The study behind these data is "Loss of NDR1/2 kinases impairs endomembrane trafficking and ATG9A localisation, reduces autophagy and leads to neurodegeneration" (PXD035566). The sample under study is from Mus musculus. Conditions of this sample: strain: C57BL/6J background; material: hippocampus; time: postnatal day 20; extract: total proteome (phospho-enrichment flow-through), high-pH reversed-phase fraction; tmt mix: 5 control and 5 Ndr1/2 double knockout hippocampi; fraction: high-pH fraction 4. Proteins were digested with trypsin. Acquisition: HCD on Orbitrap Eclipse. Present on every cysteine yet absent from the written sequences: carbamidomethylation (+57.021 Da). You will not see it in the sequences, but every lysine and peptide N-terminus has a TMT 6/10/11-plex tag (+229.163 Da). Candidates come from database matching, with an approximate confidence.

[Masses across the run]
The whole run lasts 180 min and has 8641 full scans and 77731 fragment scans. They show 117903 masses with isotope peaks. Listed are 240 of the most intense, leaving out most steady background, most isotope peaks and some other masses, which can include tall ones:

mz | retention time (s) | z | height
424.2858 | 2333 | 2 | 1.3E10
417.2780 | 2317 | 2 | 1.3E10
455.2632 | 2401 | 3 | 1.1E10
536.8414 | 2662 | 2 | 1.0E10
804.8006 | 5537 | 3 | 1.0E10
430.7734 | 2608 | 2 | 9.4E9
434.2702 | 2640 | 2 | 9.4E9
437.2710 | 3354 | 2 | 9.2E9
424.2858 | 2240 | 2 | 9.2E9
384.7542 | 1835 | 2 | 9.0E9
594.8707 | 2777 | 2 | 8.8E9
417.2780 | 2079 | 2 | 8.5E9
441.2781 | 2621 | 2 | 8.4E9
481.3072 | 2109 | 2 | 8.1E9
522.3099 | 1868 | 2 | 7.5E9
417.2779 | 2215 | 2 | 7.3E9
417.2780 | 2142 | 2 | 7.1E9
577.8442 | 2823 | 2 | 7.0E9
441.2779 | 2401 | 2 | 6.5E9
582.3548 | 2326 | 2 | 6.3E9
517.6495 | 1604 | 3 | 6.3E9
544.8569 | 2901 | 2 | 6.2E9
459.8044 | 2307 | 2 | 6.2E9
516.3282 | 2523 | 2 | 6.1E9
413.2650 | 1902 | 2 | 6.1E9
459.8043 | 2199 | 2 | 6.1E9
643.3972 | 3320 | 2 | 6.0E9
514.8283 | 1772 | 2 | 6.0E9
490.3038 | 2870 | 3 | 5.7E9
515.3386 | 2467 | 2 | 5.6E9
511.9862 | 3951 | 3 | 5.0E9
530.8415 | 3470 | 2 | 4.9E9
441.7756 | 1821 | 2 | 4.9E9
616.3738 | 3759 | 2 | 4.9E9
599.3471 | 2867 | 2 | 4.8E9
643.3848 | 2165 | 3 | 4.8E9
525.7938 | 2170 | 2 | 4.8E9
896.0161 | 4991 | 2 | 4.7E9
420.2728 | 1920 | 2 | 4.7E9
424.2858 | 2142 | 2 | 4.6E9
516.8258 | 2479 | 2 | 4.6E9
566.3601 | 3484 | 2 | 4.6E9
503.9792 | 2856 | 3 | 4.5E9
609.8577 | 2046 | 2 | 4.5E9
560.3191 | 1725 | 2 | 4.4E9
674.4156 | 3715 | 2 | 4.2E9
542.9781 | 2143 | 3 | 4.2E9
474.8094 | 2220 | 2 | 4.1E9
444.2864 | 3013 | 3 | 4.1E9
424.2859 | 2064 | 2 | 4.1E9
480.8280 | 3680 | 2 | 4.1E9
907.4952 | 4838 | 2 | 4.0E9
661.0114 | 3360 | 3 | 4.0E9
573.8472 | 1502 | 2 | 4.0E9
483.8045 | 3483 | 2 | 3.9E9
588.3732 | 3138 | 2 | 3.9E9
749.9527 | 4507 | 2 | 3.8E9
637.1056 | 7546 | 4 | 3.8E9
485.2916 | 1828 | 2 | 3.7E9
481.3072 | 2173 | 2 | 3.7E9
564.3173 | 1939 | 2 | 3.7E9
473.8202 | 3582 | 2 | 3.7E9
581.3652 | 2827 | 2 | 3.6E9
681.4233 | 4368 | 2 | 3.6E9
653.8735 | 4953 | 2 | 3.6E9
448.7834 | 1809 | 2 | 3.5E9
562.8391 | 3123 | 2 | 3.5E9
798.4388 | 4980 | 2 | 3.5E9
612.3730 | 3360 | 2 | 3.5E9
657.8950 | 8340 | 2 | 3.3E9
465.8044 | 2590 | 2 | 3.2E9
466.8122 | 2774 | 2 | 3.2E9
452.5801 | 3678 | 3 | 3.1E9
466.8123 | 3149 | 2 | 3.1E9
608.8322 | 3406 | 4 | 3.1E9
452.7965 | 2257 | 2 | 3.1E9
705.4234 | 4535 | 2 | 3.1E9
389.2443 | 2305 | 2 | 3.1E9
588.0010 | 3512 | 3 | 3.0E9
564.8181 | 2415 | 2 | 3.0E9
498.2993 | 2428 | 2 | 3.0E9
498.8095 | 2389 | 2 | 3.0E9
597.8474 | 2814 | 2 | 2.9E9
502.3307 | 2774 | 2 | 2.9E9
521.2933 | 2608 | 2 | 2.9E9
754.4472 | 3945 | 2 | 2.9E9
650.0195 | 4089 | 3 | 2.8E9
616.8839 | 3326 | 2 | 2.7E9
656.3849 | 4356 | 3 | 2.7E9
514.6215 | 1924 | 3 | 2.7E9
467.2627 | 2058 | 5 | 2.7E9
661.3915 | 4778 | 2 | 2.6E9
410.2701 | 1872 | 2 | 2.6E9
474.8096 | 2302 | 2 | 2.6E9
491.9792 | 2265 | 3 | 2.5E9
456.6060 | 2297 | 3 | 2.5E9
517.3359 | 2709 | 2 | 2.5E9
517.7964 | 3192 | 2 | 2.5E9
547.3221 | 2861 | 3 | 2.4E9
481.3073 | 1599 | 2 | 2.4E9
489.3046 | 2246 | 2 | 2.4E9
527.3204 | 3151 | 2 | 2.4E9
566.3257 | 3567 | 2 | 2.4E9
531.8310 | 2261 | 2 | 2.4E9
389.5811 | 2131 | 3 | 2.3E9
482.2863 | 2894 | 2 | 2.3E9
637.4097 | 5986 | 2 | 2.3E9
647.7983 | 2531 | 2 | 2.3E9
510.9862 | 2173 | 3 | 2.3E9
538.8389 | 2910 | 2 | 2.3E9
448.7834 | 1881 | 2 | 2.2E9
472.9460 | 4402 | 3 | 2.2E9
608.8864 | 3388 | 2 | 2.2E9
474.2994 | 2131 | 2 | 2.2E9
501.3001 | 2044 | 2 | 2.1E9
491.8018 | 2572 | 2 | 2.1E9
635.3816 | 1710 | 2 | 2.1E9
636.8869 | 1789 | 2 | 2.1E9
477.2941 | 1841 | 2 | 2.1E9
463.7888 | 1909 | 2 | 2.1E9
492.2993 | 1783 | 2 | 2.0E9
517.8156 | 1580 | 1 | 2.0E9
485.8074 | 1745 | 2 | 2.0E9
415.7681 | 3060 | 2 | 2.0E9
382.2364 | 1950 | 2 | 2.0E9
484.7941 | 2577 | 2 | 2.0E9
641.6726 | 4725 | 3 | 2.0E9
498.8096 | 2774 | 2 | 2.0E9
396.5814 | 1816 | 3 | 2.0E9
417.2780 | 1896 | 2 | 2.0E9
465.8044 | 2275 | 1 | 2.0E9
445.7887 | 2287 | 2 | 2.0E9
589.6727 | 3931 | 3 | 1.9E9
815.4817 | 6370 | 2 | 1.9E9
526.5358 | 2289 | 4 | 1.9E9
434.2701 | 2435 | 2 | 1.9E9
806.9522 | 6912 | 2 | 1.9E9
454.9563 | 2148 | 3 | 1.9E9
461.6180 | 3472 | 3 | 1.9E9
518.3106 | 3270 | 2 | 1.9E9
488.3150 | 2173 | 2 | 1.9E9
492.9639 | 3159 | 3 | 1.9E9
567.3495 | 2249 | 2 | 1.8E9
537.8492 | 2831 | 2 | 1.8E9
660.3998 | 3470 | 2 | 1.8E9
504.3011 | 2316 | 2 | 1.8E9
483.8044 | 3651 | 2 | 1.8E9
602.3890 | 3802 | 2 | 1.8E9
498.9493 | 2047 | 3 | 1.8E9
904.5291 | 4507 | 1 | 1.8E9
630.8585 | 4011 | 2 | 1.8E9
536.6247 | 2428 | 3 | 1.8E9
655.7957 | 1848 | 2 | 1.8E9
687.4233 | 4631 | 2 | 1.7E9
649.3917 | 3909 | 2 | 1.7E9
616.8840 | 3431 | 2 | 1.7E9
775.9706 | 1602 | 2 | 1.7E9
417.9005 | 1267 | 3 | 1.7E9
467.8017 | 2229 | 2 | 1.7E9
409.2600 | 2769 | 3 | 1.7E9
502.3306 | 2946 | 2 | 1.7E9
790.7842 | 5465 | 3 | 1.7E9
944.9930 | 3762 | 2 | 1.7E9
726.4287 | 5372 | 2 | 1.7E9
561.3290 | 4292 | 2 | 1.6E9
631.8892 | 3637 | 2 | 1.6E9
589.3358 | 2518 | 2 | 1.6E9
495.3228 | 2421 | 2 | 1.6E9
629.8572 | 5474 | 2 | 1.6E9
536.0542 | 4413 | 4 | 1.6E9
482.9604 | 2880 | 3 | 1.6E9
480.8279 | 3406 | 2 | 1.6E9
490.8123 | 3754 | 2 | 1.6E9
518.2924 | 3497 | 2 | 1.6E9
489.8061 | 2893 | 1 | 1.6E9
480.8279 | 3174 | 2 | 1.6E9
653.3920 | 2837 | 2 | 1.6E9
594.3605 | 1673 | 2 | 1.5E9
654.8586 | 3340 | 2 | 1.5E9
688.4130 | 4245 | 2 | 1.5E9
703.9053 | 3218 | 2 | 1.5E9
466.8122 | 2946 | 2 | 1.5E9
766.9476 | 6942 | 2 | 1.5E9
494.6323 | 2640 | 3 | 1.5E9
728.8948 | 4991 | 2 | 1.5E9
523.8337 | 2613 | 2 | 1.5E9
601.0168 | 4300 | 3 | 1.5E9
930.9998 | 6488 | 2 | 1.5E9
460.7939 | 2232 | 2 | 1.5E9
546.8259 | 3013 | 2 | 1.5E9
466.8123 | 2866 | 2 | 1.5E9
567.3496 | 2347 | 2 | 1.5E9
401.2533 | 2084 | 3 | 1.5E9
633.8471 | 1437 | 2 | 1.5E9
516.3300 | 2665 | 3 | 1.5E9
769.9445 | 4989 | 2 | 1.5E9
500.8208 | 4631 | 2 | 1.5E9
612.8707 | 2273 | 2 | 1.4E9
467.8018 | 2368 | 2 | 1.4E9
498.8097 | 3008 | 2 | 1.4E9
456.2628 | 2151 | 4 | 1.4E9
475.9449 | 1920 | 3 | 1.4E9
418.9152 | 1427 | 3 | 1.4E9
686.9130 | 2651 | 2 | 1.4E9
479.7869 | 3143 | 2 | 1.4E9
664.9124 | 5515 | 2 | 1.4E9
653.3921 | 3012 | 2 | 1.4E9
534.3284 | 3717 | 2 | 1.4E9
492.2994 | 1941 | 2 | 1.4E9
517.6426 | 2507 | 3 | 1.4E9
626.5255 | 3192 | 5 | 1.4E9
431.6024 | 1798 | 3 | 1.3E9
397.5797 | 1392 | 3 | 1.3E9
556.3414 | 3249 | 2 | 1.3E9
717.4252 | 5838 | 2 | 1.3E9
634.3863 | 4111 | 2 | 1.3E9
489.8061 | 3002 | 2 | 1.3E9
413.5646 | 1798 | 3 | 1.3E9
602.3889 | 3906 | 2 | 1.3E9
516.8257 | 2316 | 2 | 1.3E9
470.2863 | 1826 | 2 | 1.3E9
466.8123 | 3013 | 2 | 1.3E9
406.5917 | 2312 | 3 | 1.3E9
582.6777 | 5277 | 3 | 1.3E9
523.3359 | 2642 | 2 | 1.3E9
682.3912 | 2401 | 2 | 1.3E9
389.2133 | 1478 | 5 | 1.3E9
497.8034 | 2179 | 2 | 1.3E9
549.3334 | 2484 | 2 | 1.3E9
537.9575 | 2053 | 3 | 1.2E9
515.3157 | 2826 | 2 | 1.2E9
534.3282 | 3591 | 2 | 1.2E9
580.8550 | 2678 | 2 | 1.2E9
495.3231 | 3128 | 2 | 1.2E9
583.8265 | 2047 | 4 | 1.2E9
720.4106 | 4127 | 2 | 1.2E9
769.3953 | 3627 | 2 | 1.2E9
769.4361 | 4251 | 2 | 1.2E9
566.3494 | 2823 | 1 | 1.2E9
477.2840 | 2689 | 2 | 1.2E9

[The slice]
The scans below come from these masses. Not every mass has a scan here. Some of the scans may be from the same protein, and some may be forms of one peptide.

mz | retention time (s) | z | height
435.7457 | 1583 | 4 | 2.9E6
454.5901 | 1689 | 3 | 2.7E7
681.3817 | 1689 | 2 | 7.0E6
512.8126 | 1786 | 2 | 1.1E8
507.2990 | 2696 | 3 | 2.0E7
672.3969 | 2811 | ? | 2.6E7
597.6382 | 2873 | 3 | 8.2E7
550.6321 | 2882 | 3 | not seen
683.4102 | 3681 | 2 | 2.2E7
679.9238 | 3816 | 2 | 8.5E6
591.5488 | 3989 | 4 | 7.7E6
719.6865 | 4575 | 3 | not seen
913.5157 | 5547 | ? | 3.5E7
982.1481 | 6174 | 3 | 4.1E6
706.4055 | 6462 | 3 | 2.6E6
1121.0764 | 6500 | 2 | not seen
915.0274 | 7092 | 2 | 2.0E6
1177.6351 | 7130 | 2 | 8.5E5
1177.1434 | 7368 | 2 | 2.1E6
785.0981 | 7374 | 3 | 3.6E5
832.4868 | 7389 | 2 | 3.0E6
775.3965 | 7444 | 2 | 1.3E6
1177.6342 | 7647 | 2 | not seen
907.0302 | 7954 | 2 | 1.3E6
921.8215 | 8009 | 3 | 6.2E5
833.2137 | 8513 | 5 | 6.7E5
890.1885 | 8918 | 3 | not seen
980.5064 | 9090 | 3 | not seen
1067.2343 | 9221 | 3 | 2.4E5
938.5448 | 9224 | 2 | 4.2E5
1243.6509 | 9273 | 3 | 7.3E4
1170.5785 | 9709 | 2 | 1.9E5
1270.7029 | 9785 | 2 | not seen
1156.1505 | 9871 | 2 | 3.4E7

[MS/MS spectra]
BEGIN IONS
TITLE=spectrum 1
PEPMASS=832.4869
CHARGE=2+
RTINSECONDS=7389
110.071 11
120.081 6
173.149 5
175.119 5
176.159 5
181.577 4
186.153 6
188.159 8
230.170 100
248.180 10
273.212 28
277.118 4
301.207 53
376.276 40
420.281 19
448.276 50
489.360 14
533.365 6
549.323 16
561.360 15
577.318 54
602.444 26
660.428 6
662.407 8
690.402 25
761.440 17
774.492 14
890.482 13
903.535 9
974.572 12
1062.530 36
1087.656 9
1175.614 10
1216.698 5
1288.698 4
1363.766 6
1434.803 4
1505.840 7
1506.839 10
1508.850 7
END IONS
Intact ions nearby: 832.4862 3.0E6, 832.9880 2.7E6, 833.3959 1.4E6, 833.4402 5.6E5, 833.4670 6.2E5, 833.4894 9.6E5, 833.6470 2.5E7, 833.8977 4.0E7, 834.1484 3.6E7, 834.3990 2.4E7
What each peak is: y1 = 376.276, y2 = 489.360, y3 = 602.444, y5 = 774.492, y6 = 903.535, y7 = 974.572, y8 = 1087.656, y9 = 1216.698, y10 = 1363.766, b1 = 301.207, b2 = 448.276, b3 = 577.318, b4 = 690.402, b5 = 761.440, b6 = 890.482, b8 = 1062.530, b9 = 1175.614, b10 = 1288.698, a1 = 273.212, a2 = 420.281, a3 = 549.323, a4 = 662.407, int(FE) = 277.118, F immonium = 120.081, cleaved tag = 230.170
Peptide matches:
* AFELAEGDLLK (confident)
Protein: CUB and Sushi multiple domains 2 (Csmd2, V9GX34)

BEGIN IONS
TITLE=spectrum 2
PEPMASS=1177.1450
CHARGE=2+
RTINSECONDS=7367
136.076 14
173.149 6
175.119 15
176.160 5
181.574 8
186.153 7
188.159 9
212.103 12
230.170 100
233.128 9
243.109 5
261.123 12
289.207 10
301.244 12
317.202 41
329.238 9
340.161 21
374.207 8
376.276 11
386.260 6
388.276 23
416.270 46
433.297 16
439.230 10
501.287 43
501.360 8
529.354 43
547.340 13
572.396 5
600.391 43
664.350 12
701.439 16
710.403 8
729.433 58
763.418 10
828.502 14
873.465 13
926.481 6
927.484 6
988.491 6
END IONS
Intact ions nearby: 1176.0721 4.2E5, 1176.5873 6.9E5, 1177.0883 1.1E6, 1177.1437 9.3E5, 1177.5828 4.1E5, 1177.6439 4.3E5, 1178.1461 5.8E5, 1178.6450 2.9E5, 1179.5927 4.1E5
What each peak is: y1 = 376.276, y2 = 433.297, y3 = 547.340, y4 = 710.403, y5 = 873.465, y6 = 988.491, b1 = 317.202, b2 = 416.270, b3 = 529.354, b4 = 600.391, b5 = 729.433, b6 = 828.502, a1 = 289.207, a2 = 388.276, a3 = 501.360, a4 = 572.396, a5 = 701.439, int(PN) = 212.103, int(NQ) = 243.109, int(PNQ) = 340.161, int(VPNQ) = 439.230, Y immonium = 136.076, cleaved tag = 230.170
Peptide matches:
* SVLAEVPNQVVDYYNGK (confident)
Protein: Copine-4 (Cpne4, Q8BLR2)
Probable co-eluting peptide: VGDYVYFENSSSNPYLIR (2+), giving y1 = 175.119, b2 = 386.260, b3 = 501.287, b4 = 664.350, b5 = 763.418, b6 = 926.481

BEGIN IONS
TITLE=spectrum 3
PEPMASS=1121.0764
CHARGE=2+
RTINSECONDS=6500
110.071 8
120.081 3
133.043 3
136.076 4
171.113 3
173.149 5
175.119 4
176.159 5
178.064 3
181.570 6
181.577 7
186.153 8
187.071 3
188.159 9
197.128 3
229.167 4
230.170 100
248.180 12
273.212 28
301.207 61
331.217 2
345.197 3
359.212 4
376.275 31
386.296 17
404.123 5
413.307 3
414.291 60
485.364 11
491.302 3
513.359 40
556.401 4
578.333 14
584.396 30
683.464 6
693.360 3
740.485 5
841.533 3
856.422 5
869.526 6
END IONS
What each peak is: y1 = 376.275, y2 = 491.302, y3 = 578.333, y4 = 693.360, y5 = 856.422, b1 = 301.207, b2 = 414.291, b3 = 513.359, b4 = 584.396, b5 = 683.464, b6 = 740.485, b7 = 869.526, a1 = 273.212, a2 = 386.296, a3 = 485.364, a4 = 556.401, a7 = 841.533, int(VA) = 171.113, int(GE) = 187.071, int(CQD) = 404.123, C(cam) immonium = 133.043, Y immonium = 136.076, cleaved tag = 230.170
Peptide matches:
* ALVAVGEICQDYDSDK (confident)
Protein: Copine-4 (Cpne4, Q8BLR2)

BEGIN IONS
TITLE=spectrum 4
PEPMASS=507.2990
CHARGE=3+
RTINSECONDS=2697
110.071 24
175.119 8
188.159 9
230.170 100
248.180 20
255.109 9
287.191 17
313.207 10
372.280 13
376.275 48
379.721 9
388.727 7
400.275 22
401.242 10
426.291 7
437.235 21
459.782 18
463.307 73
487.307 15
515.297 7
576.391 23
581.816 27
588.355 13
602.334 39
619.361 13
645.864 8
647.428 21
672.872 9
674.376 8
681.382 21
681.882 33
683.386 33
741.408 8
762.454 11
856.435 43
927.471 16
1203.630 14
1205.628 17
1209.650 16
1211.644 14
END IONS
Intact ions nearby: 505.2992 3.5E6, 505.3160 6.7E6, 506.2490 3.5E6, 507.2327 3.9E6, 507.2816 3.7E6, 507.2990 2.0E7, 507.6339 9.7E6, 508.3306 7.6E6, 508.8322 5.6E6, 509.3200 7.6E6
What each peak is: y1 = 376.275, y2 = 463.307, y3 = 576.391, y4 = 647.428, y5 = 762.454, y6 2+ = 459.782, b1 = 287.191, b2 = 400.275, b3 = 487.307, b4 = 602.334, b5 2+ = 379.721, b6 2+ = 437.235, b5-NH3 = 741.408, b6-NH3 = 856.435, b7-NH3 = 927.471, a2 = 372.280, cleaved tag = 230.170
Peptide matches:
* GISDRDALSK (confident)
Protein: Copine-4 (Cpne4, Q8BLR2)

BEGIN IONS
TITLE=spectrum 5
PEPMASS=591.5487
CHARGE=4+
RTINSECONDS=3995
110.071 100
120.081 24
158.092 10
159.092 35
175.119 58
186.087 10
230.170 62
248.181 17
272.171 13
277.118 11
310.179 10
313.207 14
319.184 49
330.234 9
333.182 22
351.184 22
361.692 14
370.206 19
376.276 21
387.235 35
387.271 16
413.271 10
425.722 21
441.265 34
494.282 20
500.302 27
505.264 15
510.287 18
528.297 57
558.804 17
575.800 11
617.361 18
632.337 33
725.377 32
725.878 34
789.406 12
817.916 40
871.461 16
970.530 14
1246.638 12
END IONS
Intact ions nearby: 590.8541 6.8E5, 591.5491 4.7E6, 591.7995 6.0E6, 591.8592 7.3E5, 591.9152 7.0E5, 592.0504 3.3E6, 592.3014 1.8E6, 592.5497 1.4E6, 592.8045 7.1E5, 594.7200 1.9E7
What each peak is: y1 = 175.119, y3 = 387.271, y5 = 617.361, y6 2+ = 387.235, y8 2+ = 494.282, y9 2+ = 558.804, y10 2+ = 632.337, y11 2+ = 725.377, y12 2+ = 789.406, y13 2+ = 817.916, b2 = 505.264, y1-NH3 = 158.092, y7-NH3 = 871.461, y8-NH3 = 970.530, y10-NH3 = 1246.638, b2-CH4SO = 441.265, b3-CH4SO = 528.297, int(GQ) = 186.087, int(FE) = 277.118, H immonium = 110.071, F immonium = 120.081, W immonium = 159.092, cleaved tag = 230.170, y11 2+ M+1 = 725.878
Peptide matches:
* M(ox)QSHGQWFEVDRTEVIR (confident)
Protein: Copine-4 (Cpne4, Q8BLR2)

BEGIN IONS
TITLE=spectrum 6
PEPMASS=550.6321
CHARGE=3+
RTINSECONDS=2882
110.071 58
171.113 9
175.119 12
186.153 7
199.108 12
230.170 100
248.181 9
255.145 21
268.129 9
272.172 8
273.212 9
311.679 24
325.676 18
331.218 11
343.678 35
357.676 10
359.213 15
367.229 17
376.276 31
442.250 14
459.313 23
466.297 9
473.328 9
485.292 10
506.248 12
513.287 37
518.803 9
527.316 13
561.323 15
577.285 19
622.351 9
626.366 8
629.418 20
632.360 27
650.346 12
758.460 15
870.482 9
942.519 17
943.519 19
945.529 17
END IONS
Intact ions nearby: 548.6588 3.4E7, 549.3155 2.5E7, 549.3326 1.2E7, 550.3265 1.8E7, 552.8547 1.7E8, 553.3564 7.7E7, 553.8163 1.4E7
What each peak is: -
Peptide matches: no reliable match

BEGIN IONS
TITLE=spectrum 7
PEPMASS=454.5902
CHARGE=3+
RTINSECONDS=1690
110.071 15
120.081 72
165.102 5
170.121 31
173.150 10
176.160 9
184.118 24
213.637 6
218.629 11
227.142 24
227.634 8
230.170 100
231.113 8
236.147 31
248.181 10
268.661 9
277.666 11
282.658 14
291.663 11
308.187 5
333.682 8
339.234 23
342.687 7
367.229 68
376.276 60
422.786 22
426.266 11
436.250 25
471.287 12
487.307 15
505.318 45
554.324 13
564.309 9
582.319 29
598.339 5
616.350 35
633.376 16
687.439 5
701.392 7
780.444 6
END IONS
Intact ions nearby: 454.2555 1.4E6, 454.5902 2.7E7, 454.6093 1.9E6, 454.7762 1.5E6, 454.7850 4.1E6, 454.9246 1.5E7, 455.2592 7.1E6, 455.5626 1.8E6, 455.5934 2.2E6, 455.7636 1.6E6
What each peak is: y1 = 376.276, y2 = 505.318, y3 = 633.376, y4 = 780.444, b1 = 367.229, b1 2+ = 184.118, b2 2+ = 227.634, b3 = 582.319, b3 2+ = 291.663, y2-H2O = 487.307, y3-NH3 = 616.350, y3-H2O 2+ = 308.187, b2-H2O = 436.250, b2-H2O 2+ = 218.629, b3-H2O = 564.309, b3-H2O 2+ = 282.658, a1 = 339.234, a2 = 426.266, a3 = 554.324, H immonium = 110.071, F immonium = 120.081, cleaved tag = 230.170
Peptide matches:
* HSQFQEK (confident)
Protein: SEC23-interacting protein (Sec23ip, G3X928)

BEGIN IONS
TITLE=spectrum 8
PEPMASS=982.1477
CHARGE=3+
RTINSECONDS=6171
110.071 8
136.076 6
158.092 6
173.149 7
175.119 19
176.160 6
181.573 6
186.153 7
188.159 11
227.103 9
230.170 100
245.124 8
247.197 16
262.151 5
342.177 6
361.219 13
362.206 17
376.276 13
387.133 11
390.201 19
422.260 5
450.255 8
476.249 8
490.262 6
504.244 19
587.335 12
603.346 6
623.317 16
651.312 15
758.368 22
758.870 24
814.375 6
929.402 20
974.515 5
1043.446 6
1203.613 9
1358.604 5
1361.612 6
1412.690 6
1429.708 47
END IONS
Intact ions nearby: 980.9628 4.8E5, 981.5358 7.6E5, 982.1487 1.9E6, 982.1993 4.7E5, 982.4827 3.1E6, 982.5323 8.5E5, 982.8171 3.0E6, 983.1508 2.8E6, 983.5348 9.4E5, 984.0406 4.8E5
What each peak is: y1 = 175.119, y2 = 262.151, y3 = 361.219, y4 = 490.262, y5 = 603.346, y10 = 1203.613, y12 = 1429.708, b1 = 390.201, b2 = 504.244, b3 = 651.312, b4 = 814.375, b5 = 929.402, b6 = 1043.446, b8 2+ = 758.368, y1-NH3 = 158.092, y2-NH3 = 245.124, y12-NH3 = 1412.690, a1 = 362.206, a2 = 476.249, a3 = 623.317, int(PE) = 227.103, int(NNL) = 342.177, int(PEC) = 387.133, int(DNK) = 587.335, Y immonium = 136.076, cleaved tag = 230.170, b8 2+ M+1 = 758.870
Peptide matches:
* CNFYDNKDPECVNNLLEVSR (confident)
Protein: Lysosomal protective protein (Ctsa, P16675)

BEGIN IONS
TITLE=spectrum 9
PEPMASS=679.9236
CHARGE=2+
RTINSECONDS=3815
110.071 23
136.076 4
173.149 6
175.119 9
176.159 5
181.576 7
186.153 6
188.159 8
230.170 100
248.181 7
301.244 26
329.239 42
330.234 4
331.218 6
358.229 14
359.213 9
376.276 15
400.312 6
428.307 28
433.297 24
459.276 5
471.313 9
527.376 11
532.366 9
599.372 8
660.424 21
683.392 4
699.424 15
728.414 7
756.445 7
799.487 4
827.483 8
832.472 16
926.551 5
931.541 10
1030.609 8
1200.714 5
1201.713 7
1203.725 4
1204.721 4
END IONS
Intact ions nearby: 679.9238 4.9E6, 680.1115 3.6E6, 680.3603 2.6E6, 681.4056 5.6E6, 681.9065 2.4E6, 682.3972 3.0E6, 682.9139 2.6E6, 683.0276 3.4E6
What each peak is: y1 = 376.276, y2 = 433.297, y3 = 532.366, y5 = 660.424, y7 = 832.472, y8 = 931.541, y9 = 1030.609, b1 = 329.239, b2 = 428.307, b3 = 527.376, b5 = 699.424, b6 = 756.445, b7 = 827.483, b8 = 926.551, a1 = 301.244, a2 = 400.312, a7 = 799.487, cleaved tag = 230.170
Peptide matches:
* VVVGDGAVGK (confident)
Protein: Cell division control protein 42 homolog (Cdc42, P60766) (or a close relative)

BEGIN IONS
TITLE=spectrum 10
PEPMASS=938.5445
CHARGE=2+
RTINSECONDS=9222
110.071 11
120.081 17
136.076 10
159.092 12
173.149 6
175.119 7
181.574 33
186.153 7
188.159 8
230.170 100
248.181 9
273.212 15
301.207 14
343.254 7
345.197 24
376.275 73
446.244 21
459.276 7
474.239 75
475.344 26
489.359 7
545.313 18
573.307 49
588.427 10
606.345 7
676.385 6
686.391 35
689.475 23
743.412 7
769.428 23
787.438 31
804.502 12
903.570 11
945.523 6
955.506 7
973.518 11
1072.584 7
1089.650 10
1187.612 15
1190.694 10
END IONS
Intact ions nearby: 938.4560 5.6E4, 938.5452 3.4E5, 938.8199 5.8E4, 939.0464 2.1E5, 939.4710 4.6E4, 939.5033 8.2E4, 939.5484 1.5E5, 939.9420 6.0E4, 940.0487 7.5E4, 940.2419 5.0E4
What each peak is: y1 = 376.275, y2 = 475.344, y3 = 588.427, y4 = 689.475, y5 = 804.502, y6 = 903.570, y7 = 1089.650, y8 = 1190.694, b1 = 345.197, b2 = 474.239, b3 = 573.307, b4 = 686.391, b5 = 787.438, b6 = 973.518, b7 = 1072.584, b8 = 1187.612, b5-H2O = 769.428, b6-H2O = 955.506, a2 = 446.244, a3 = 545.313, a6 = 945.523, W immonium = 159.092, cleaved tag = 230.170
Peptide matches:
* DEVITWVDTIVK (confident)
Protein: Integrin beta-5 (Itgb5, O70309)

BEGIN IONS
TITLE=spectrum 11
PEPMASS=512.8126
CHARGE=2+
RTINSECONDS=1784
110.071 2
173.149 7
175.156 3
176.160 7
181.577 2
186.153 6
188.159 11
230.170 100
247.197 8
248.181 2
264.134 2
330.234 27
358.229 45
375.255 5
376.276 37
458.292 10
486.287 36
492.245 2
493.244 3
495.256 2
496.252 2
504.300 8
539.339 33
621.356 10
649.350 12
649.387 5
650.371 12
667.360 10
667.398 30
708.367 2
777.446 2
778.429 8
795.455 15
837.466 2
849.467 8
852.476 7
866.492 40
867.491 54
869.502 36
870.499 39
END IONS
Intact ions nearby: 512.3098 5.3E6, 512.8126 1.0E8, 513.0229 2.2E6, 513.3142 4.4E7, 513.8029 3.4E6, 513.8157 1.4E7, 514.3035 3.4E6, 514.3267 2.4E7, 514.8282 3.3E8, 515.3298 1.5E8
What each peak is: -
Peptide matches: not identified

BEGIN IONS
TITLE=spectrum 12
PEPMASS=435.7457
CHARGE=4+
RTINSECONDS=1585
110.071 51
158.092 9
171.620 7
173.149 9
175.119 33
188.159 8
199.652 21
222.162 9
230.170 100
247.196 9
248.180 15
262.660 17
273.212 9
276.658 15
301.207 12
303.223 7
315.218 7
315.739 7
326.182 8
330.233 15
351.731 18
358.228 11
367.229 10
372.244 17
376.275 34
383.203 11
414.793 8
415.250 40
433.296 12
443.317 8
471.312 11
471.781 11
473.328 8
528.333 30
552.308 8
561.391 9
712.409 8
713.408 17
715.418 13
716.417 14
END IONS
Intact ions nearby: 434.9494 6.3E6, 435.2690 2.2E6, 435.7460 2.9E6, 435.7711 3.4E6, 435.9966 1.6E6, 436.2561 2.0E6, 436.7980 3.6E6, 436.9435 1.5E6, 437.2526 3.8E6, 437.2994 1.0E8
What each peak is: y1 = 175.119, y3 2+ = 315.218, y6 2+ = 471.781, b2 = 358.228, b3 = 415.250, b4 = 552.308, b4 2+ = 276.658, y1-NH3 = 158.092, a2 = 330.233, H immonium = 110.071, cleaved tag = 230.170
Peptide matches:
* GAGHM(ox)VPTDKPR (confident)
Protein: Lysosomal protective protein (Ctsa, P16675)

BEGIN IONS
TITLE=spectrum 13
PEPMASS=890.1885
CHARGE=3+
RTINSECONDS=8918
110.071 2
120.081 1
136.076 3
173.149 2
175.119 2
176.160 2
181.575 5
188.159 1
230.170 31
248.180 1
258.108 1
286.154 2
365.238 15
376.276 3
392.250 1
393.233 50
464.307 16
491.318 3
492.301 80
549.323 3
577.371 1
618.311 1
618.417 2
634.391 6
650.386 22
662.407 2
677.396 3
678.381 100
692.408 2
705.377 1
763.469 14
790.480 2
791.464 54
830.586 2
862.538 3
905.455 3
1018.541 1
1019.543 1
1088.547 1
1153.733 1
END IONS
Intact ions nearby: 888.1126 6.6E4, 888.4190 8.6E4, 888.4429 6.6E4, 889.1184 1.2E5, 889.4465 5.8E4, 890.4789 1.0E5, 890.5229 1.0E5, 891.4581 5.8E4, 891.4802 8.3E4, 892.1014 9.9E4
What each peak is: y1 = 376.276, y3 = 830.586, y6 = 1153.733, y6 2+ = 577.371, b4 = 705.377, b6 = 905.455, b7 = 1018.541, F immonium = 120.081, cleaved tag = 230.170, b7 M+1 = 1019.543
Peptide matches:
* NVFDEAILAALEPPEPKK (fairly confident)
Protein: Cell division control protein 42 homolog (Cdc42, P60766)

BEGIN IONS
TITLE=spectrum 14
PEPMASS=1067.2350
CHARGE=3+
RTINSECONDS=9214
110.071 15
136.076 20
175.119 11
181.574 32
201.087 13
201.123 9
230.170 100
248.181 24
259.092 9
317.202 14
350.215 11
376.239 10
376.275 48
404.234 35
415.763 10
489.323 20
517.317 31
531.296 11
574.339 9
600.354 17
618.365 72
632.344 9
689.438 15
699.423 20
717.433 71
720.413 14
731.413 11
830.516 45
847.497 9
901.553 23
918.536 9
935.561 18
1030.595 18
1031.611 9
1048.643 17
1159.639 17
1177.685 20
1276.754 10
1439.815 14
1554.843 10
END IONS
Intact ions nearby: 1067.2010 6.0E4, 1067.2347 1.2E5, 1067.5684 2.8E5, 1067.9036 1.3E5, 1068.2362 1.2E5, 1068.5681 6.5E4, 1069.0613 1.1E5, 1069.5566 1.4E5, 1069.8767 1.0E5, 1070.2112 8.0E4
What each peak is: y1 = 376.275, y6 = 935.561, y7 = 1048.643, y8 = 1177.685, y9 = 1276.754, y10 = 1439.815, y10 2+ = 720.413, y11 = 1554.843, b1 = 317.202, b2 = 404.234, b3 = 517.317, b4 = 618.365, b5 = 717.433, b6 = 830.516, b7 = 901.553, b8 = 1030.595, b9 = 1159.639, y5-NH3 = 847.497, y6-NH3 = 918.536, y7-NH3 = 1031.611, b4-H2O = 600.354, b5-H2O = 699.423, a2 = 376.239, a3 = 489.323, a5 = 689.438, int(AE) = 201.087, int(SI) = 201.123, int(EE) = 259.092, Y immonium = 136.076, cleaved tag = 230.170
Peptide matches:
* SSITVIAEELSGNDDYVELAFNARK (confident)
Protein: Copine-4 (Cpne4, Q8BLR2)

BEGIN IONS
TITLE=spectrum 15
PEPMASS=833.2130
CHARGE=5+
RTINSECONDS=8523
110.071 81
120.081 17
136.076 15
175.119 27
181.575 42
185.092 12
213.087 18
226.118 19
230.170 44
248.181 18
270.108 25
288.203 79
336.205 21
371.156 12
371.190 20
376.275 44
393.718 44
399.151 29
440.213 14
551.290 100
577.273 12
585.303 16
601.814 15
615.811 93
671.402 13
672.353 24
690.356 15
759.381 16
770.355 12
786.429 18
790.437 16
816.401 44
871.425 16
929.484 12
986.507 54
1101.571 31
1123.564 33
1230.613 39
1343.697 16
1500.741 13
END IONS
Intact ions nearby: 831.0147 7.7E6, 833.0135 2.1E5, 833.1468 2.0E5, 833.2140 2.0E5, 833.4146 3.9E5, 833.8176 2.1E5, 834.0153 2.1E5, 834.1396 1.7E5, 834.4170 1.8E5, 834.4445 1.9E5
What each peak is: y1 = 175.119, y2 = 288.203, y6 = 759.381, y7 = 816.401, y8 = 929.484, y9 = 986.507, y10 = 1123.564, y13 = 1500.741, b4 = 671.402, b4 2+ = 336.205, b5 = 786.429, b5 2+ = 393.718, b8 = 1101.571, b8 2+ = 551.290, b9 = 1230.613, b9 2+ = 615.811, b10 = 1343.697, b10 2+ = 672.353, b14 2+ = 871.425, y6-H2O 2+ = 371.190, int(PD-CO) = 185.092, int(PD) = 213.087, int(PQ) = 226.118, int(PDG) = 270.108, int(PDGE) = 399.151, int(PQVD) = 440.213, int(PQVDH) = 577.273, int(PQVDHL) = 690.356, H immonium = 110.071, F immonium = 120.081, cleaved tag = 230.170
Peptide matches:
* RGIDDSLDEIPDGEMPQVDHLVFMVHGIGPVCDLR as its M+1 isotope (fairly confident)
Protein: SEC23-interacting protein (Sec23ip, G3X928)

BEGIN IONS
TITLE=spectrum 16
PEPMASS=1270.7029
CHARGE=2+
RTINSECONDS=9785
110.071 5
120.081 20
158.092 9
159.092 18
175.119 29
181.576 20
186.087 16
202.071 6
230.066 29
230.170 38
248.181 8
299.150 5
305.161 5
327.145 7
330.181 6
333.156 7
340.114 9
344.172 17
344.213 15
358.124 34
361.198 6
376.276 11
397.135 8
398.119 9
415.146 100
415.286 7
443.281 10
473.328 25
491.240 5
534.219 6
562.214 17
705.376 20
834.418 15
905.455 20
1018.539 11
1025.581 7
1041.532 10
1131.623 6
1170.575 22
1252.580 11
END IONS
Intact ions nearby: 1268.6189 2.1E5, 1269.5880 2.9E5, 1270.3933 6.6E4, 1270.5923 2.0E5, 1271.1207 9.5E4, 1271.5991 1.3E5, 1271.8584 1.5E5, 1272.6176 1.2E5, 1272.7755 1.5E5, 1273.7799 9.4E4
What each peak is: y1 = 376.276, y2 = 473.328, y7 = 1025.581, b1 = 344.213, b2 = 443.281, b4 = 705.376, b5 = 834.418, b6 = 905.455, b7 = 1018.539, b8 = 1131.623, a2 = 415.286, F immonium = 120.081, cleaved tag = 230.170
Peptide matches:
* NVFDEAILAALEPPETQPK (confident)
Protein: a variant or close relative of Cell division control protein 42 homolog (Cdc42, P60766)

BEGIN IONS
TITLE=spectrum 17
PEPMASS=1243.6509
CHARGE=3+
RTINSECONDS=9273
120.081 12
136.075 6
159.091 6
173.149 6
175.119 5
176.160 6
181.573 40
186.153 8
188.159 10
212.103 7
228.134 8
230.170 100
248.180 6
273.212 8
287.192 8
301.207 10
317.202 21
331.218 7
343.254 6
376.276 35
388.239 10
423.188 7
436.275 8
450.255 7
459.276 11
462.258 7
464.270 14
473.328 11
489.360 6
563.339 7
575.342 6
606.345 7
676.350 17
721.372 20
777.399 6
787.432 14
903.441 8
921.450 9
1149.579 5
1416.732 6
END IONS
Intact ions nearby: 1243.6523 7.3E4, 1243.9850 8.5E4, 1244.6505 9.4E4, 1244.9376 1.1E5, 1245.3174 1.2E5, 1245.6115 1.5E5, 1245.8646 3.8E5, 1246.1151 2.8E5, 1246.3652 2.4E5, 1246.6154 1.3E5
What each peak is: y1 = 376.276, b1 = 317.202, b2 = 464.270, b4 = 676.350, b5 = 777.399, b7 = 921.450, b7-H2O = 903.441, a2 = 436.275, F immonium = 120.081, cleaved tag = 230.170
Peptide matches:
* SFPDTGSLNLDLEEQNPNVQDILGELREK (fairly confident)
Protein: Negative elongation factor A (Nelfa, Q8BG30)

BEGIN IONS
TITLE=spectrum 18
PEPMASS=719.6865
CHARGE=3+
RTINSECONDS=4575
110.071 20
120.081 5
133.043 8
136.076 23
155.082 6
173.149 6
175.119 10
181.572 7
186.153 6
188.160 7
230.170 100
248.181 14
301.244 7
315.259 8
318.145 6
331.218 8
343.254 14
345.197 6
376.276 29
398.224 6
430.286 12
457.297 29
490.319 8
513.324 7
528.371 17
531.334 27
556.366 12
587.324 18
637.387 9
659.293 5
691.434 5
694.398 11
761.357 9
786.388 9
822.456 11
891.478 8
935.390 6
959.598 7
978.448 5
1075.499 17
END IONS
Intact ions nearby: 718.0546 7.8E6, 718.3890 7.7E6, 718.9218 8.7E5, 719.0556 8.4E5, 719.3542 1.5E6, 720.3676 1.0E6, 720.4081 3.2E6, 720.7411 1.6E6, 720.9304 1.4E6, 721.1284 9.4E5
What each peak is: y1 = 175.119, y5 = 659.293, y8 = 978.448, y9 = 1075.499, b1 = 331.218, b2 = 430.286, b3 = 531.334, b4 = 694.398, b5 = 822.456, b3-H2O = 513.324, int(PGY) = 318.145, H immonium = 110.071, C(cam) immonium = 133.043, Y immonium = 136.076, cleaved tag = 230.170
Peptide matches:
* TVTYQCVPGYVMESHR as its M+1 isotope (confident)
Protein: CUB and Sushi multiple domains 2 (Csmd2, V9GX34)

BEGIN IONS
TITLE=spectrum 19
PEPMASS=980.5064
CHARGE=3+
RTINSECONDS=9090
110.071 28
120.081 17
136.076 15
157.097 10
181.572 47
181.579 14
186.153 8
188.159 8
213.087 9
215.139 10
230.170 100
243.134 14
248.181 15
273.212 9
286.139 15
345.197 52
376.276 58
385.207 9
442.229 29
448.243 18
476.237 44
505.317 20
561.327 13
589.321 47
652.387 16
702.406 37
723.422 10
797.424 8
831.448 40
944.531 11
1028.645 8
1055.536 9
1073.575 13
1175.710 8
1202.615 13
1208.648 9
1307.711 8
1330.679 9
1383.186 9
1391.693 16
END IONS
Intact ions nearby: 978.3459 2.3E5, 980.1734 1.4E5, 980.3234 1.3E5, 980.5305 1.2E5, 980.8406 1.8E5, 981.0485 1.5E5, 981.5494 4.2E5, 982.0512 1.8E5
What each peak is: y1 = 376.276, y2 = 505.317, y4 = 797.424, b1 = 345.197, b2 = 476.237, b3 = 589.321, b4 = 702.406, b5 = 831.448, b6 = 944.531, b7 = 1073.575, b8 = 1202.615, b9 = 1330.679, a2 = 448.243, a3 = 561.327, int(LE-CO) = 215.139, int(LE) = 243.134, int(EQLA) = 442.229, Y immonium = 136.076, cleaved tag = 230.170
Peptide matches:
* DMLLELEEQLAESQRQYEEK (confident)
Protein: Isoform 2 of Leucine-rich repeat flightless-interacting protein 1 (Lrrfip1, Q3UZ39-2) (or a close relative)

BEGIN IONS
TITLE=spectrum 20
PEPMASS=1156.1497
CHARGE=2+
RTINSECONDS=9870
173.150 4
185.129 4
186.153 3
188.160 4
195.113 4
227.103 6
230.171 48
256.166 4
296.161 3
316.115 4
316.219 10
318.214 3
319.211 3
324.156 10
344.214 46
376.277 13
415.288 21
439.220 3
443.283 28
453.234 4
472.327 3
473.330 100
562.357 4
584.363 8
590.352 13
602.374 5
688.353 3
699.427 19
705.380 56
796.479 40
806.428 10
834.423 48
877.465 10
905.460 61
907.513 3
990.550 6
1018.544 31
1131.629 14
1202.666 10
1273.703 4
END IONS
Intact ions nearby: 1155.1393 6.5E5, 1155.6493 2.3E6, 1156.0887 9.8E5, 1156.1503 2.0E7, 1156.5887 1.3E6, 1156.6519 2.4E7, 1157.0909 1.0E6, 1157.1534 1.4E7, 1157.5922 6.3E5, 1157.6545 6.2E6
Relative to scan 13, this peptide measures about 357.26 Da lighter. Shared peaks include scan 13's b4, b6, b7 and y1. Shifted by that mass: scan 13's y3 to 473.330 (y2 here), y6 to 796.479 (y5 here).
What each peak is: y1 = 376.277, y2 = 473.330, y3 = 602.374, y4 = 699.427, y5 = 796.479, b1 = 344.214, b2 = 443.283, b3 = 590.352, b4 = 705.380, b5 = 834.423, b6 = 905.460, b7 = 1018.544, b8 = 1131.629, b9 = 1202.666, b10 = 1273.703, y3-H2O = 584.363, y6-H2O = 907.513, b4-NH3 = 688.353, a1 = 316.219, a2 = 415.288, a3 = 562.357, a5 = 806.428, a6 = 877.465, a7 = 990.550, int(AI) = 185.129, int(PP) = 195.113, int(EP) = 227.103, int(LAA) = 256.166, int(DEA) = 316.115, int(EPP) = 324.156, cleaved tag = 230.171
Peptide matches:
* NVFDEAILAALEPPEPK (confident)
Protein: Cell division control protein 42 homolog (Cdc42, P60766)

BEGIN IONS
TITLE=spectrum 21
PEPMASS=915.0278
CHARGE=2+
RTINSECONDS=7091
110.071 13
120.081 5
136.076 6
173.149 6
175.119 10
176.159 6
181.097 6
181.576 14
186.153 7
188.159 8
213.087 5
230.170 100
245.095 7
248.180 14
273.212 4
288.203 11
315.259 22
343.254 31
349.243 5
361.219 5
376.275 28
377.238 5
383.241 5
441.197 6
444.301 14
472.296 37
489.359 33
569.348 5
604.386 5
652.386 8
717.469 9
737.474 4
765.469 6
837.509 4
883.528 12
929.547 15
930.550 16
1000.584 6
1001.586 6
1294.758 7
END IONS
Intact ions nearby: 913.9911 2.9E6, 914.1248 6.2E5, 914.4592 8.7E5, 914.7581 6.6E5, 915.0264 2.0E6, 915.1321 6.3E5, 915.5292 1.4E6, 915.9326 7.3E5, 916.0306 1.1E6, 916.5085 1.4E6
What each peak is: y1 = 376.275, y2 = 489.359, y3 = 604.386, y4 = 717.469, y6 = 929.547, y7 = 1000.584, b1 = 343.254, b2 = 472.296, b3 = 569.348, b4-CH4SO = 652.386, b5-CH4SO = 765.469, a1 = 315.259, a2 = 444.301, int(PDLD) = 441.197, cleaved tag = 230.170, y6 M+1 = 930.550, y7 M+1 = 1001.586
Peptide matches:
* LEPM(ox)IAPDLDLK (confident)
Protein: SEC23-interacting protein (Sec23ip, G3X928)

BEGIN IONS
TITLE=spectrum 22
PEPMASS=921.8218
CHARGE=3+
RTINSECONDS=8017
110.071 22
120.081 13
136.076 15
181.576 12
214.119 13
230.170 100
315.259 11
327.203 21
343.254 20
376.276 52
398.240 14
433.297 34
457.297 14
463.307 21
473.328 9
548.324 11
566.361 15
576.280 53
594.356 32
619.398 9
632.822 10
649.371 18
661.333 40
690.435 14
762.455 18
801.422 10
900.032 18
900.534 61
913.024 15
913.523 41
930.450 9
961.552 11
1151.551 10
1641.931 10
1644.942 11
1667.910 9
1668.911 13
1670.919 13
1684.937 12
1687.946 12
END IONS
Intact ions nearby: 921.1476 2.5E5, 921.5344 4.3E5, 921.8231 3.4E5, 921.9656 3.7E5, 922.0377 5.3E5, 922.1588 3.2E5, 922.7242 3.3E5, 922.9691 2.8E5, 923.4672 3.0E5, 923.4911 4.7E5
What each peak is: y1 = 376.276, y2 = 433.297, y3 = 548.324, y4 = 649.371, y5 = 762.455, b1 = 343.254, b2 = 457.297, b3 = 594.356, b8 = 1151.551, b8 2+ = 576.280, b9 2+ = 632.822, b10 2+ = 661.333, a1 = 315.259, a3 = 566.361, H immonium = 110.071, F immonium = 120.081, Y immonium = 136.076, cleaved tag = 230.170
Peptide matches:
* INHPESEDLGFLYGSILTDGK (confident)
Protein: Trans-L-3-hydroxyproline dehydratase (L3hypdh, Q9CXA2)

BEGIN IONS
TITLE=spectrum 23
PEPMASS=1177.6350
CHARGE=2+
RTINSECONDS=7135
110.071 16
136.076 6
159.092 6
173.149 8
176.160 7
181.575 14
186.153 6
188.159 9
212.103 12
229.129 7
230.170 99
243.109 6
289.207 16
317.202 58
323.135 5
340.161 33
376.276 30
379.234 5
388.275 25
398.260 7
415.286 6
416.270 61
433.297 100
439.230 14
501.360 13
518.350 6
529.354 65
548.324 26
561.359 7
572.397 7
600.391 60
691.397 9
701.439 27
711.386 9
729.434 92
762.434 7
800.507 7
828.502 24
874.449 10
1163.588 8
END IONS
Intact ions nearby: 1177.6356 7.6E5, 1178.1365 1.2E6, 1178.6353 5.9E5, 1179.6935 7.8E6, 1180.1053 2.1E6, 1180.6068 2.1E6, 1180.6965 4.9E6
Relative to scan 2, this peptide measures about 0.98 Da heavier. Recurring here: scan 2's b1, b2, b3, b4, b5, b6, y1 and y2. Shifted by that mass: that scan's y3 to 548.324, y4 to 711.386, y5 to 874.449.
What each peak is: y1 = 376.276, y2 = 433.297, y3 = 548.324, y4 = 711.386, y5 = 874.449, b1 = 317.202, b2 = 416.270, b3 = 529.354, b4 = 600.391, b5 = 729.434, b6 = 828.502, y2-H2O = 415.286, b2-H2O = 398.260, a1 = 289.207, a2 = 388.275, a3 = 501.360, a4 = 572.397, a5 = 701.439, a6 = 800.507, int(PN) = 212.103, int(NQ) = 243.109, int(PNQ) = 340.161, int(VPNQ) = 439.230, Y immonium = 136.076, cleaved tag = 230.170
Peptide matches:
* SVLAEVPNQVVDYYN(deam)GK (confident)
Protein: Copine-4 (Cpne4, Q8BLR2)

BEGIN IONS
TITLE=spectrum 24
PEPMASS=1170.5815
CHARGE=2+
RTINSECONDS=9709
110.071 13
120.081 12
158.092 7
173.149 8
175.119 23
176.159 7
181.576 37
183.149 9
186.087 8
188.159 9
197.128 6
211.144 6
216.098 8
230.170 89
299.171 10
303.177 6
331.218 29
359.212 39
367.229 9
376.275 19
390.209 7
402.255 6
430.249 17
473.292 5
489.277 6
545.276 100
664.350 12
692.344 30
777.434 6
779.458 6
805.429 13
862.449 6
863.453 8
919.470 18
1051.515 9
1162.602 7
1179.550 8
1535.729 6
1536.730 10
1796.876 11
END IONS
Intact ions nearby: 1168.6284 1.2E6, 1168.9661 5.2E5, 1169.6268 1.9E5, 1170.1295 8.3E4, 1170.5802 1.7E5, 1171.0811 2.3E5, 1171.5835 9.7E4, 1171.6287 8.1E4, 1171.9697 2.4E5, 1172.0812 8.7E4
What each peak is: y1 = 175.119, y2 = 303.177, y3 = 390.209, y4 = 489.277, y14 = 1535.729, b1 = 359.212, b2 = 430.249, b3 = 545.276, b4 = 692.344, b5 = 805.429, b6 = 862.449, b7 = 919.470, b9 = 1179.550, y1-NH3 = 158.092, a1 = 331.218, a2 = 402.255, a4 = 664.350, a5 = 777.434, int(GQ) = 186.087, int(SQ) = 216.098, int(LGQ) = 299.171, F immonium = 120.081, cleaved tag = 230.170, y14 M+1 = 1536.730
Peptide matches:
* EADFLGGMECTLGQIVSQR (confident)
Protein: Copine-4 (Cpne4, Q8BLR2)

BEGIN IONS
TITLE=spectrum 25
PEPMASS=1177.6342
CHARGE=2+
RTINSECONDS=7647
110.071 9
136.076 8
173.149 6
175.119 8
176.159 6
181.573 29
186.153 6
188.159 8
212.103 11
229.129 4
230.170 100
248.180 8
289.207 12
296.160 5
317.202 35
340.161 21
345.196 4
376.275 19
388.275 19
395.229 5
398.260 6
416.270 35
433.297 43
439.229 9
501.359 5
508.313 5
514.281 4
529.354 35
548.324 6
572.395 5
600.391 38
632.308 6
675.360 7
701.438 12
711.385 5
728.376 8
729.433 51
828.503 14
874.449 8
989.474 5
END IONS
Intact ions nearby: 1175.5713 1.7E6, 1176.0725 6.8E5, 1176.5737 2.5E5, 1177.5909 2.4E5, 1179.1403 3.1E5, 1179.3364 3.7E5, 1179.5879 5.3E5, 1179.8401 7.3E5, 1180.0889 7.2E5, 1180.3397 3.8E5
Same precursor as scan 23, but 9 min later. Recurring here: that scan's b4, b5, b6, y1, y2, y3, y4 and y5.
What each peak is: y1 = 376.275, y2 = 433.297, y3 = 548.324, y4 = 711.385, y5 = 874.449, y6 = 989.474, b1 = 317.202, b2 = 416.270, b3 = 529.354, b4 = 600.391, b5 = 729.433, b6 = 828.503, b2-H2O = 398.260, a1 = 289.207, a2 = 388.275, a3 = 501.359, a4 = 572.395, a5 = 701.438, int(PN) = 212.103, int(PNQ) = 340.161, int(VPNQ) = 439.229, Y immonium = 136.076, cleaved tag = 230.170
Peptide matches:
* SVLAEVPNQVVDYYN(deam)GK (confident)
Protein: Copine-4 (Cpne4, Q8BLR2)

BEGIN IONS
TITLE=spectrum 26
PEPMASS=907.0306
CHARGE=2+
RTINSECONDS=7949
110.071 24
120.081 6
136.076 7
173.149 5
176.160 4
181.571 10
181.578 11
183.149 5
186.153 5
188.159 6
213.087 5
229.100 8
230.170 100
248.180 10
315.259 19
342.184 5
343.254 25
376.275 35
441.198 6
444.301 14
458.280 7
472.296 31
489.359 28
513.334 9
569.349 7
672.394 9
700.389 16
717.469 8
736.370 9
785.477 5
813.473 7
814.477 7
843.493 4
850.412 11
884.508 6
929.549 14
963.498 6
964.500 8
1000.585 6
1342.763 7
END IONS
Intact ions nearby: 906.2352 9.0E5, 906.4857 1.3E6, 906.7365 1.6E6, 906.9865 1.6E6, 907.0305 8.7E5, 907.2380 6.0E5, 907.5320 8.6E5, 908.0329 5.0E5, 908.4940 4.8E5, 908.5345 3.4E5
Against scan 21, this peptide measures about 15.99 Da lighter. Recurring here: scan 21's b1, b2, b3, y1, y2, y4, y6 and y7.
What each peak is: y1 = 376.275, y2 = 489.359, y4 = 717.469, y6 = 929.549, y7 = 1000.585, b1 = 343.254, b2 = 472.296, b3 = 569.349, b4 = 700.389, b5 = 813.473, b6 = 884.508, a1 = 315.259, a2 = 444.301, a4 = 672.394, a5 = 785.477, int(PD) = 213.087, int(PM) = 229.100, int(PMI) = 342.184, int(PDLD) = 441.198, cleaved tag = 230.170
Peptide matches:
* LEPMIAPDLDLK (confident)
Protein: SEC23-interacting protein (Sec23ip, G3X928)

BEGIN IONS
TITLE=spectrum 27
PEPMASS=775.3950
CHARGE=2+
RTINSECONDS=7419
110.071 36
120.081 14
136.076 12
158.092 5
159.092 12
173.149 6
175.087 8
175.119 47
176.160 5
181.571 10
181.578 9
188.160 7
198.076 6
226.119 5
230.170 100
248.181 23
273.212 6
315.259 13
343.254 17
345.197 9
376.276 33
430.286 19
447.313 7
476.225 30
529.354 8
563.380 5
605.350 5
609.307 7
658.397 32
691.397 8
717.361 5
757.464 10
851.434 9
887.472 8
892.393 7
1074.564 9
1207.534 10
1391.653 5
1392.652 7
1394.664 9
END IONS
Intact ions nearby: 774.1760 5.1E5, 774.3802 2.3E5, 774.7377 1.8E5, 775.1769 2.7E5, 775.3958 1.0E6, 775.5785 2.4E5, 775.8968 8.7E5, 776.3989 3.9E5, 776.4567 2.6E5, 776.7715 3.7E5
What each peak is: -
Peptide matches: not identified

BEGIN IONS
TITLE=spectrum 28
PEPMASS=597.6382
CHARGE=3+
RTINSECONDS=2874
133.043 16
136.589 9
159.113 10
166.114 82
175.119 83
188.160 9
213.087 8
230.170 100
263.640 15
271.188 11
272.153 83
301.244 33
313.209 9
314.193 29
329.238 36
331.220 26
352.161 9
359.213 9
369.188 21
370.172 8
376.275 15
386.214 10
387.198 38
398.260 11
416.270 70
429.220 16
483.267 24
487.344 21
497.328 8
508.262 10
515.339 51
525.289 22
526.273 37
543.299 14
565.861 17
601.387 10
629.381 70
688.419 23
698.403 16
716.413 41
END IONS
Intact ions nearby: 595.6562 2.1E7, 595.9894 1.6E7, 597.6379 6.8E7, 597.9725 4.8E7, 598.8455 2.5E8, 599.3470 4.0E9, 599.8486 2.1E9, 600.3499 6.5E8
What each peak is: y1 = 175.119, y2 = 331.220, y2 2+ = 166.114, y4 = 543.299, y4 2+ = 272.153, b1 = 329.238, b2 = 416.270, b3 = 515.339, b4 = 629.381, b5 = 716.413, y2-H2O = 313.209, y2-NH3 = 314.193, y3-NH3 = 429.220, y4-H2O = 525.289, y4-NH3 = 526.273, y4-NH3 2+ = 263.640, b2-H2O = 398.260, b3-H2O = 497.328, b5-H2O = 698.403, a1 = 301.244, a3 = 487.344, a4 = 601.387, a5 = 688.419, int(DP) = 213.087, int(PDR) = 369.188, C(cam) immonium = 133.043, cleaved tag = 230.170
Peptide matches:
* VSVNSLCSGDPDRR (confident)
Protein: Copine-4 (Cpne4, Q8BLR2)

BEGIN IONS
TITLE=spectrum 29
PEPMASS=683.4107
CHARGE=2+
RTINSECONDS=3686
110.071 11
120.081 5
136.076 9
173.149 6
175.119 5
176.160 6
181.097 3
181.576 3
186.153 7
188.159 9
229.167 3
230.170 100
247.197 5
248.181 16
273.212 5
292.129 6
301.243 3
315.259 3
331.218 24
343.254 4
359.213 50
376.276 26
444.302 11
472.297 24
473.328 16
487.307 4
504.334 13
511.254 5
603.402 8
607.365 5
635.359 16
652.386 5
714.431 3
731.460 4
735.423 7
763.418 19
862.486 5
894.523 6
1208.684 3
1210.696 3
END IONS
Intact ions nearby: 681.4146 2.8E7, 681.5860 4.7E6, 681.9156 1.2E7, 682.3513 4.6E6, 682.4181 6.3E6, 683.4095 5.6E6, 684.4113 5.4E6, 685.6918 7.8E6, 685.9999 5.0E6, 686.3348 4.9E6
What each peak is: y1 = 376.276, y2 = 504.334, y3 = 603.402, y4 = 731.460, y5 = 894.523, b1 = 359.213, b2 = 472.297, b3 = 635.359, b4 = 763.418, b5 = 862.486, y2-NH3 = 487.307, y4-NH3 = 714.431, a1 = 331.218, a2 = 444.302, a3 = 607.365, a4 = 735.423, int(YQ) = 292.129, Y immonium = 136.076, cleaved tag = 230.170
Peptide matches:
* EIYQVQK (confident)
Protein: Isoform 2 of Leucine-rich repeat flightless-interacting protein 1 (Lrrfip1, Q3UZ39-2) (or a close relative)

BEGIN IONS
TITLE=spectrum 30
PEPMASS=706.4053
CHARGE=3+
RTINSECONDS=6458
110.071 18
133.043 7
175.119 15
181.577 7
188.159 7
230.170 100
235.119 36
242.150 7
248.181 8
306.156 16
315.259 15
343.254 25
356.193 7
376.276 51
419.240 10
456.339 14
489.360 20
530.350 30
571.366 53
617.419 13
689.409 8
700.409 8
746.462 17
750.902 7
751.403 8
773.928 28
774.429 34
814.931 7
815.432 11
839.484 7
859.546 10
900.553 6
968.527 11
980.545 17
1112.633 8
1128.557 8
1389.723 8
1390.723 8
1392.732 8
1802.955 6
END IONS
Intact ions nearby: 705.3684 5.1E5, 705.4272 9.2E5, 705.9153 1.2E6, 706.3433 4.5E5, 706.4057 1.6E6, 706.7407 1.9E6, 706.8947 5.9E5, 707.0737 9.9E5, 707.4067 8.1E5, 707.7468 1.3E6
What each peak is: y1 = 376.276, y2 = 489.360, y3 = 617.419, y4 = 746.462, y5 = 859.546, y10 2+ = 773.928, b1 = 343.254, b2 = 456.339, b3 = 571.366, b4 = 700.409, b10 2+ = 750.902, b11 2+ = 814.931, b5-NH3 = 839.484, b6-NH3 = 968.527, b7-NH3 = 1128.557, a1 = 315.259, int(QI) = 242.150, C(cam) immonium = 133.043, cleaved tag = 230.170, b10 2+ M+1 = 751.403, y10 2+ M+1 = 774.429, b11 2+ M+1 = 815.432
Peptide matches:
* LIDERECLLEQIK (confident)
Protein: Isoform 2 of Leucine-rich repeat flightless-interacting protein 1 (Lrrfip1, Q3UZ39-2) (or a close relative)

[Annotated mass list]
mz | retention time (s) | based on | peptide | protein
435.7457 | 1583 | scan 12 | GAGHM(ox)VPTDKPR | Ctsa
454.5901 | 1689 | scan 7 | HSQFQEK | Sec23ip
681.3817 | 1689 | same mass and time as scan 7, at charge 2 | HSQFQEK | Sec23ip
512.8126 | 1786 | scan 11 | unassigned | -
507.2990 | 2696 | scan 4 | GISDRDALSK | Cpne4
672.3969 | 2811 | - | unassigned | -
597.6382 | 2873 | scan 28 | VSVNSLCSGDPDRR | Cpne4
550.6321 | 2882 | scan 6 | unassigned | -
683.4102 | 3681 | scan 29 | EIYQVQK | Lrrfip1 (or a close relative)
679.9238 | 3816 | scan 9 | VVVGDGAVGK | Cdc42 (or a close relative)
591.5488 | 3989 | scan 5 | M(ox)QSHGQWFEVDRTEVIR | Cpne4
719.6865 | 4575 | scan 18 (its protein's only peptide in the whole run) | TVTYQCVPGYVMESHR as its M+1 isotope | Csmd2 (rests on one peptide)
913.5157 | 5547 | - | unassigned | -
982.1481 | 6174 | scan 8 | CNFYDNKDPECVNNLLEVSR | Ctsa
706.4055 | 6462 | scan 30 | LIDERECLLEQIK | Lrrfip1 (or a close relative)
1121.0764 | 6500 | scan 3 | ALVAVGEICQDYDSDK | Cpne4
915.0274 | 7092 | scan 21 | LEPM(ox)IAPDLDLK | Sec23ip
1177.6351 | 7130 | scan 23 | SVLAEVPNQVVDYYN(deam)GK | Cpne4
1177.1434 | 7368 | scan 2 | SVLAEVPNQVVDYYNGK | Cpne4
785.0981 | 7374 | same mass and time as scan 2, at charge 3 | SVLAEVPNQVVDYYNGK | Cpne4
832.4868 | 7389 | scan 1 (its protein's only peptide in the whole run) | AFELAEGDLLK | Csmd2 (rests on one peptide)
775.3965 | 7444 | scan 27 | unassigned | -
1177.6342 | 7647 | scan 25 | SVLAEVPNQVVDYYN(deam)GK | Cpne4
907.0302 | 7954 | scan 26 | LEPMIAPDLDLK | Sec23ip
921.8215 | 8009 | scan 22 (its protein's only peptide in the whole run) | INHPESEDLGFLYGSILTDGK | L3hypdh (rests on one peptide)
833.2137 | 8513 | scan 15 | RGIDDSLDEIPDGEMPQVDHLVFMVHGIGPVCDLR as its M+1 isotope | Sec23ip
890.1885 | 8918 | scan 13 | NVFDEAILAALEPPEPKK | Cdc42
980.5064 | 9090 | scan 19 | DMLLELEEQLAESQRQYEEK | Lrrfip1 (or a close relative)
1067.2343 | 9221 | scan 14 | SSITVIAEELSGNDDYVELAFNARK | Cpne4
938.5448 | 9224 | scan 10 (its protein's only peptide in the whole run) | DEVITWVDTIVK | Itgb5 (rests on one peptide)
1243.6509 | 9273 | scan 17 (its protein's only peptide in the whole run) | SFPDTGSLNLDLEEQNPNVQDILGELREK | Nelfa (rests on one peptide)
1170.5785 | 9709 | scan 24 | EADFLGGMECTLGQIVSQR | Cpne4
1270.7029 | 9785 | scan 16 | NVFDEAILAALEPPETQPK | a variant or close relative of Cdc42
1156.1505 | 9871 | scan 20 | NVFDEAILAALEPPEPK | Cdc42

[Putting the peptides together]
- Scans 1 and 18: 2 peptides of CUB and Sushi multiple domains 2 (Csmd2, V9GX34). These scans cover residues 1187-1197 and 3097-3112 of its 3611 residues.
- Scans 2, 3, 4, 5, 14, 23, 24, 25 and 28: 7 peptides of Copine-4 (Cpne4, Q8BLR2). These scans cover residues 34-43, 52-68, 107-125, 141-165, 212-225, 341-356 and 522-538 of its 557 residues.
- Scans 7, 15, 21 and 26: 3 peptides of SEC23-interacting protein (Sec23ip, G3X928). These scans cover residues 422-456, 613-619 and 829-840 of its 998 residues.
- Scans 8 and 12: 2 peptides of Lysosomal protective protein (Ctsa, P16675). These scans cover residues 241-260 and 448-459 of its 474 residues.
- Scans 9, 13, 16 and 20: 4 peptides of Cell division control protein 42 homolog (Cdc42, P60766) or of its close relatives.
- Scans 19, 29 and 30: 3 peptides of Isoform 2 of Leucine-rich repeat flightless-interacting protein 1 (Lrrfip1, Q3UZ39-2). These scans cover residues 51-57, 313-332 and 481-493 of its 628 residues. Each could also come from a close relative.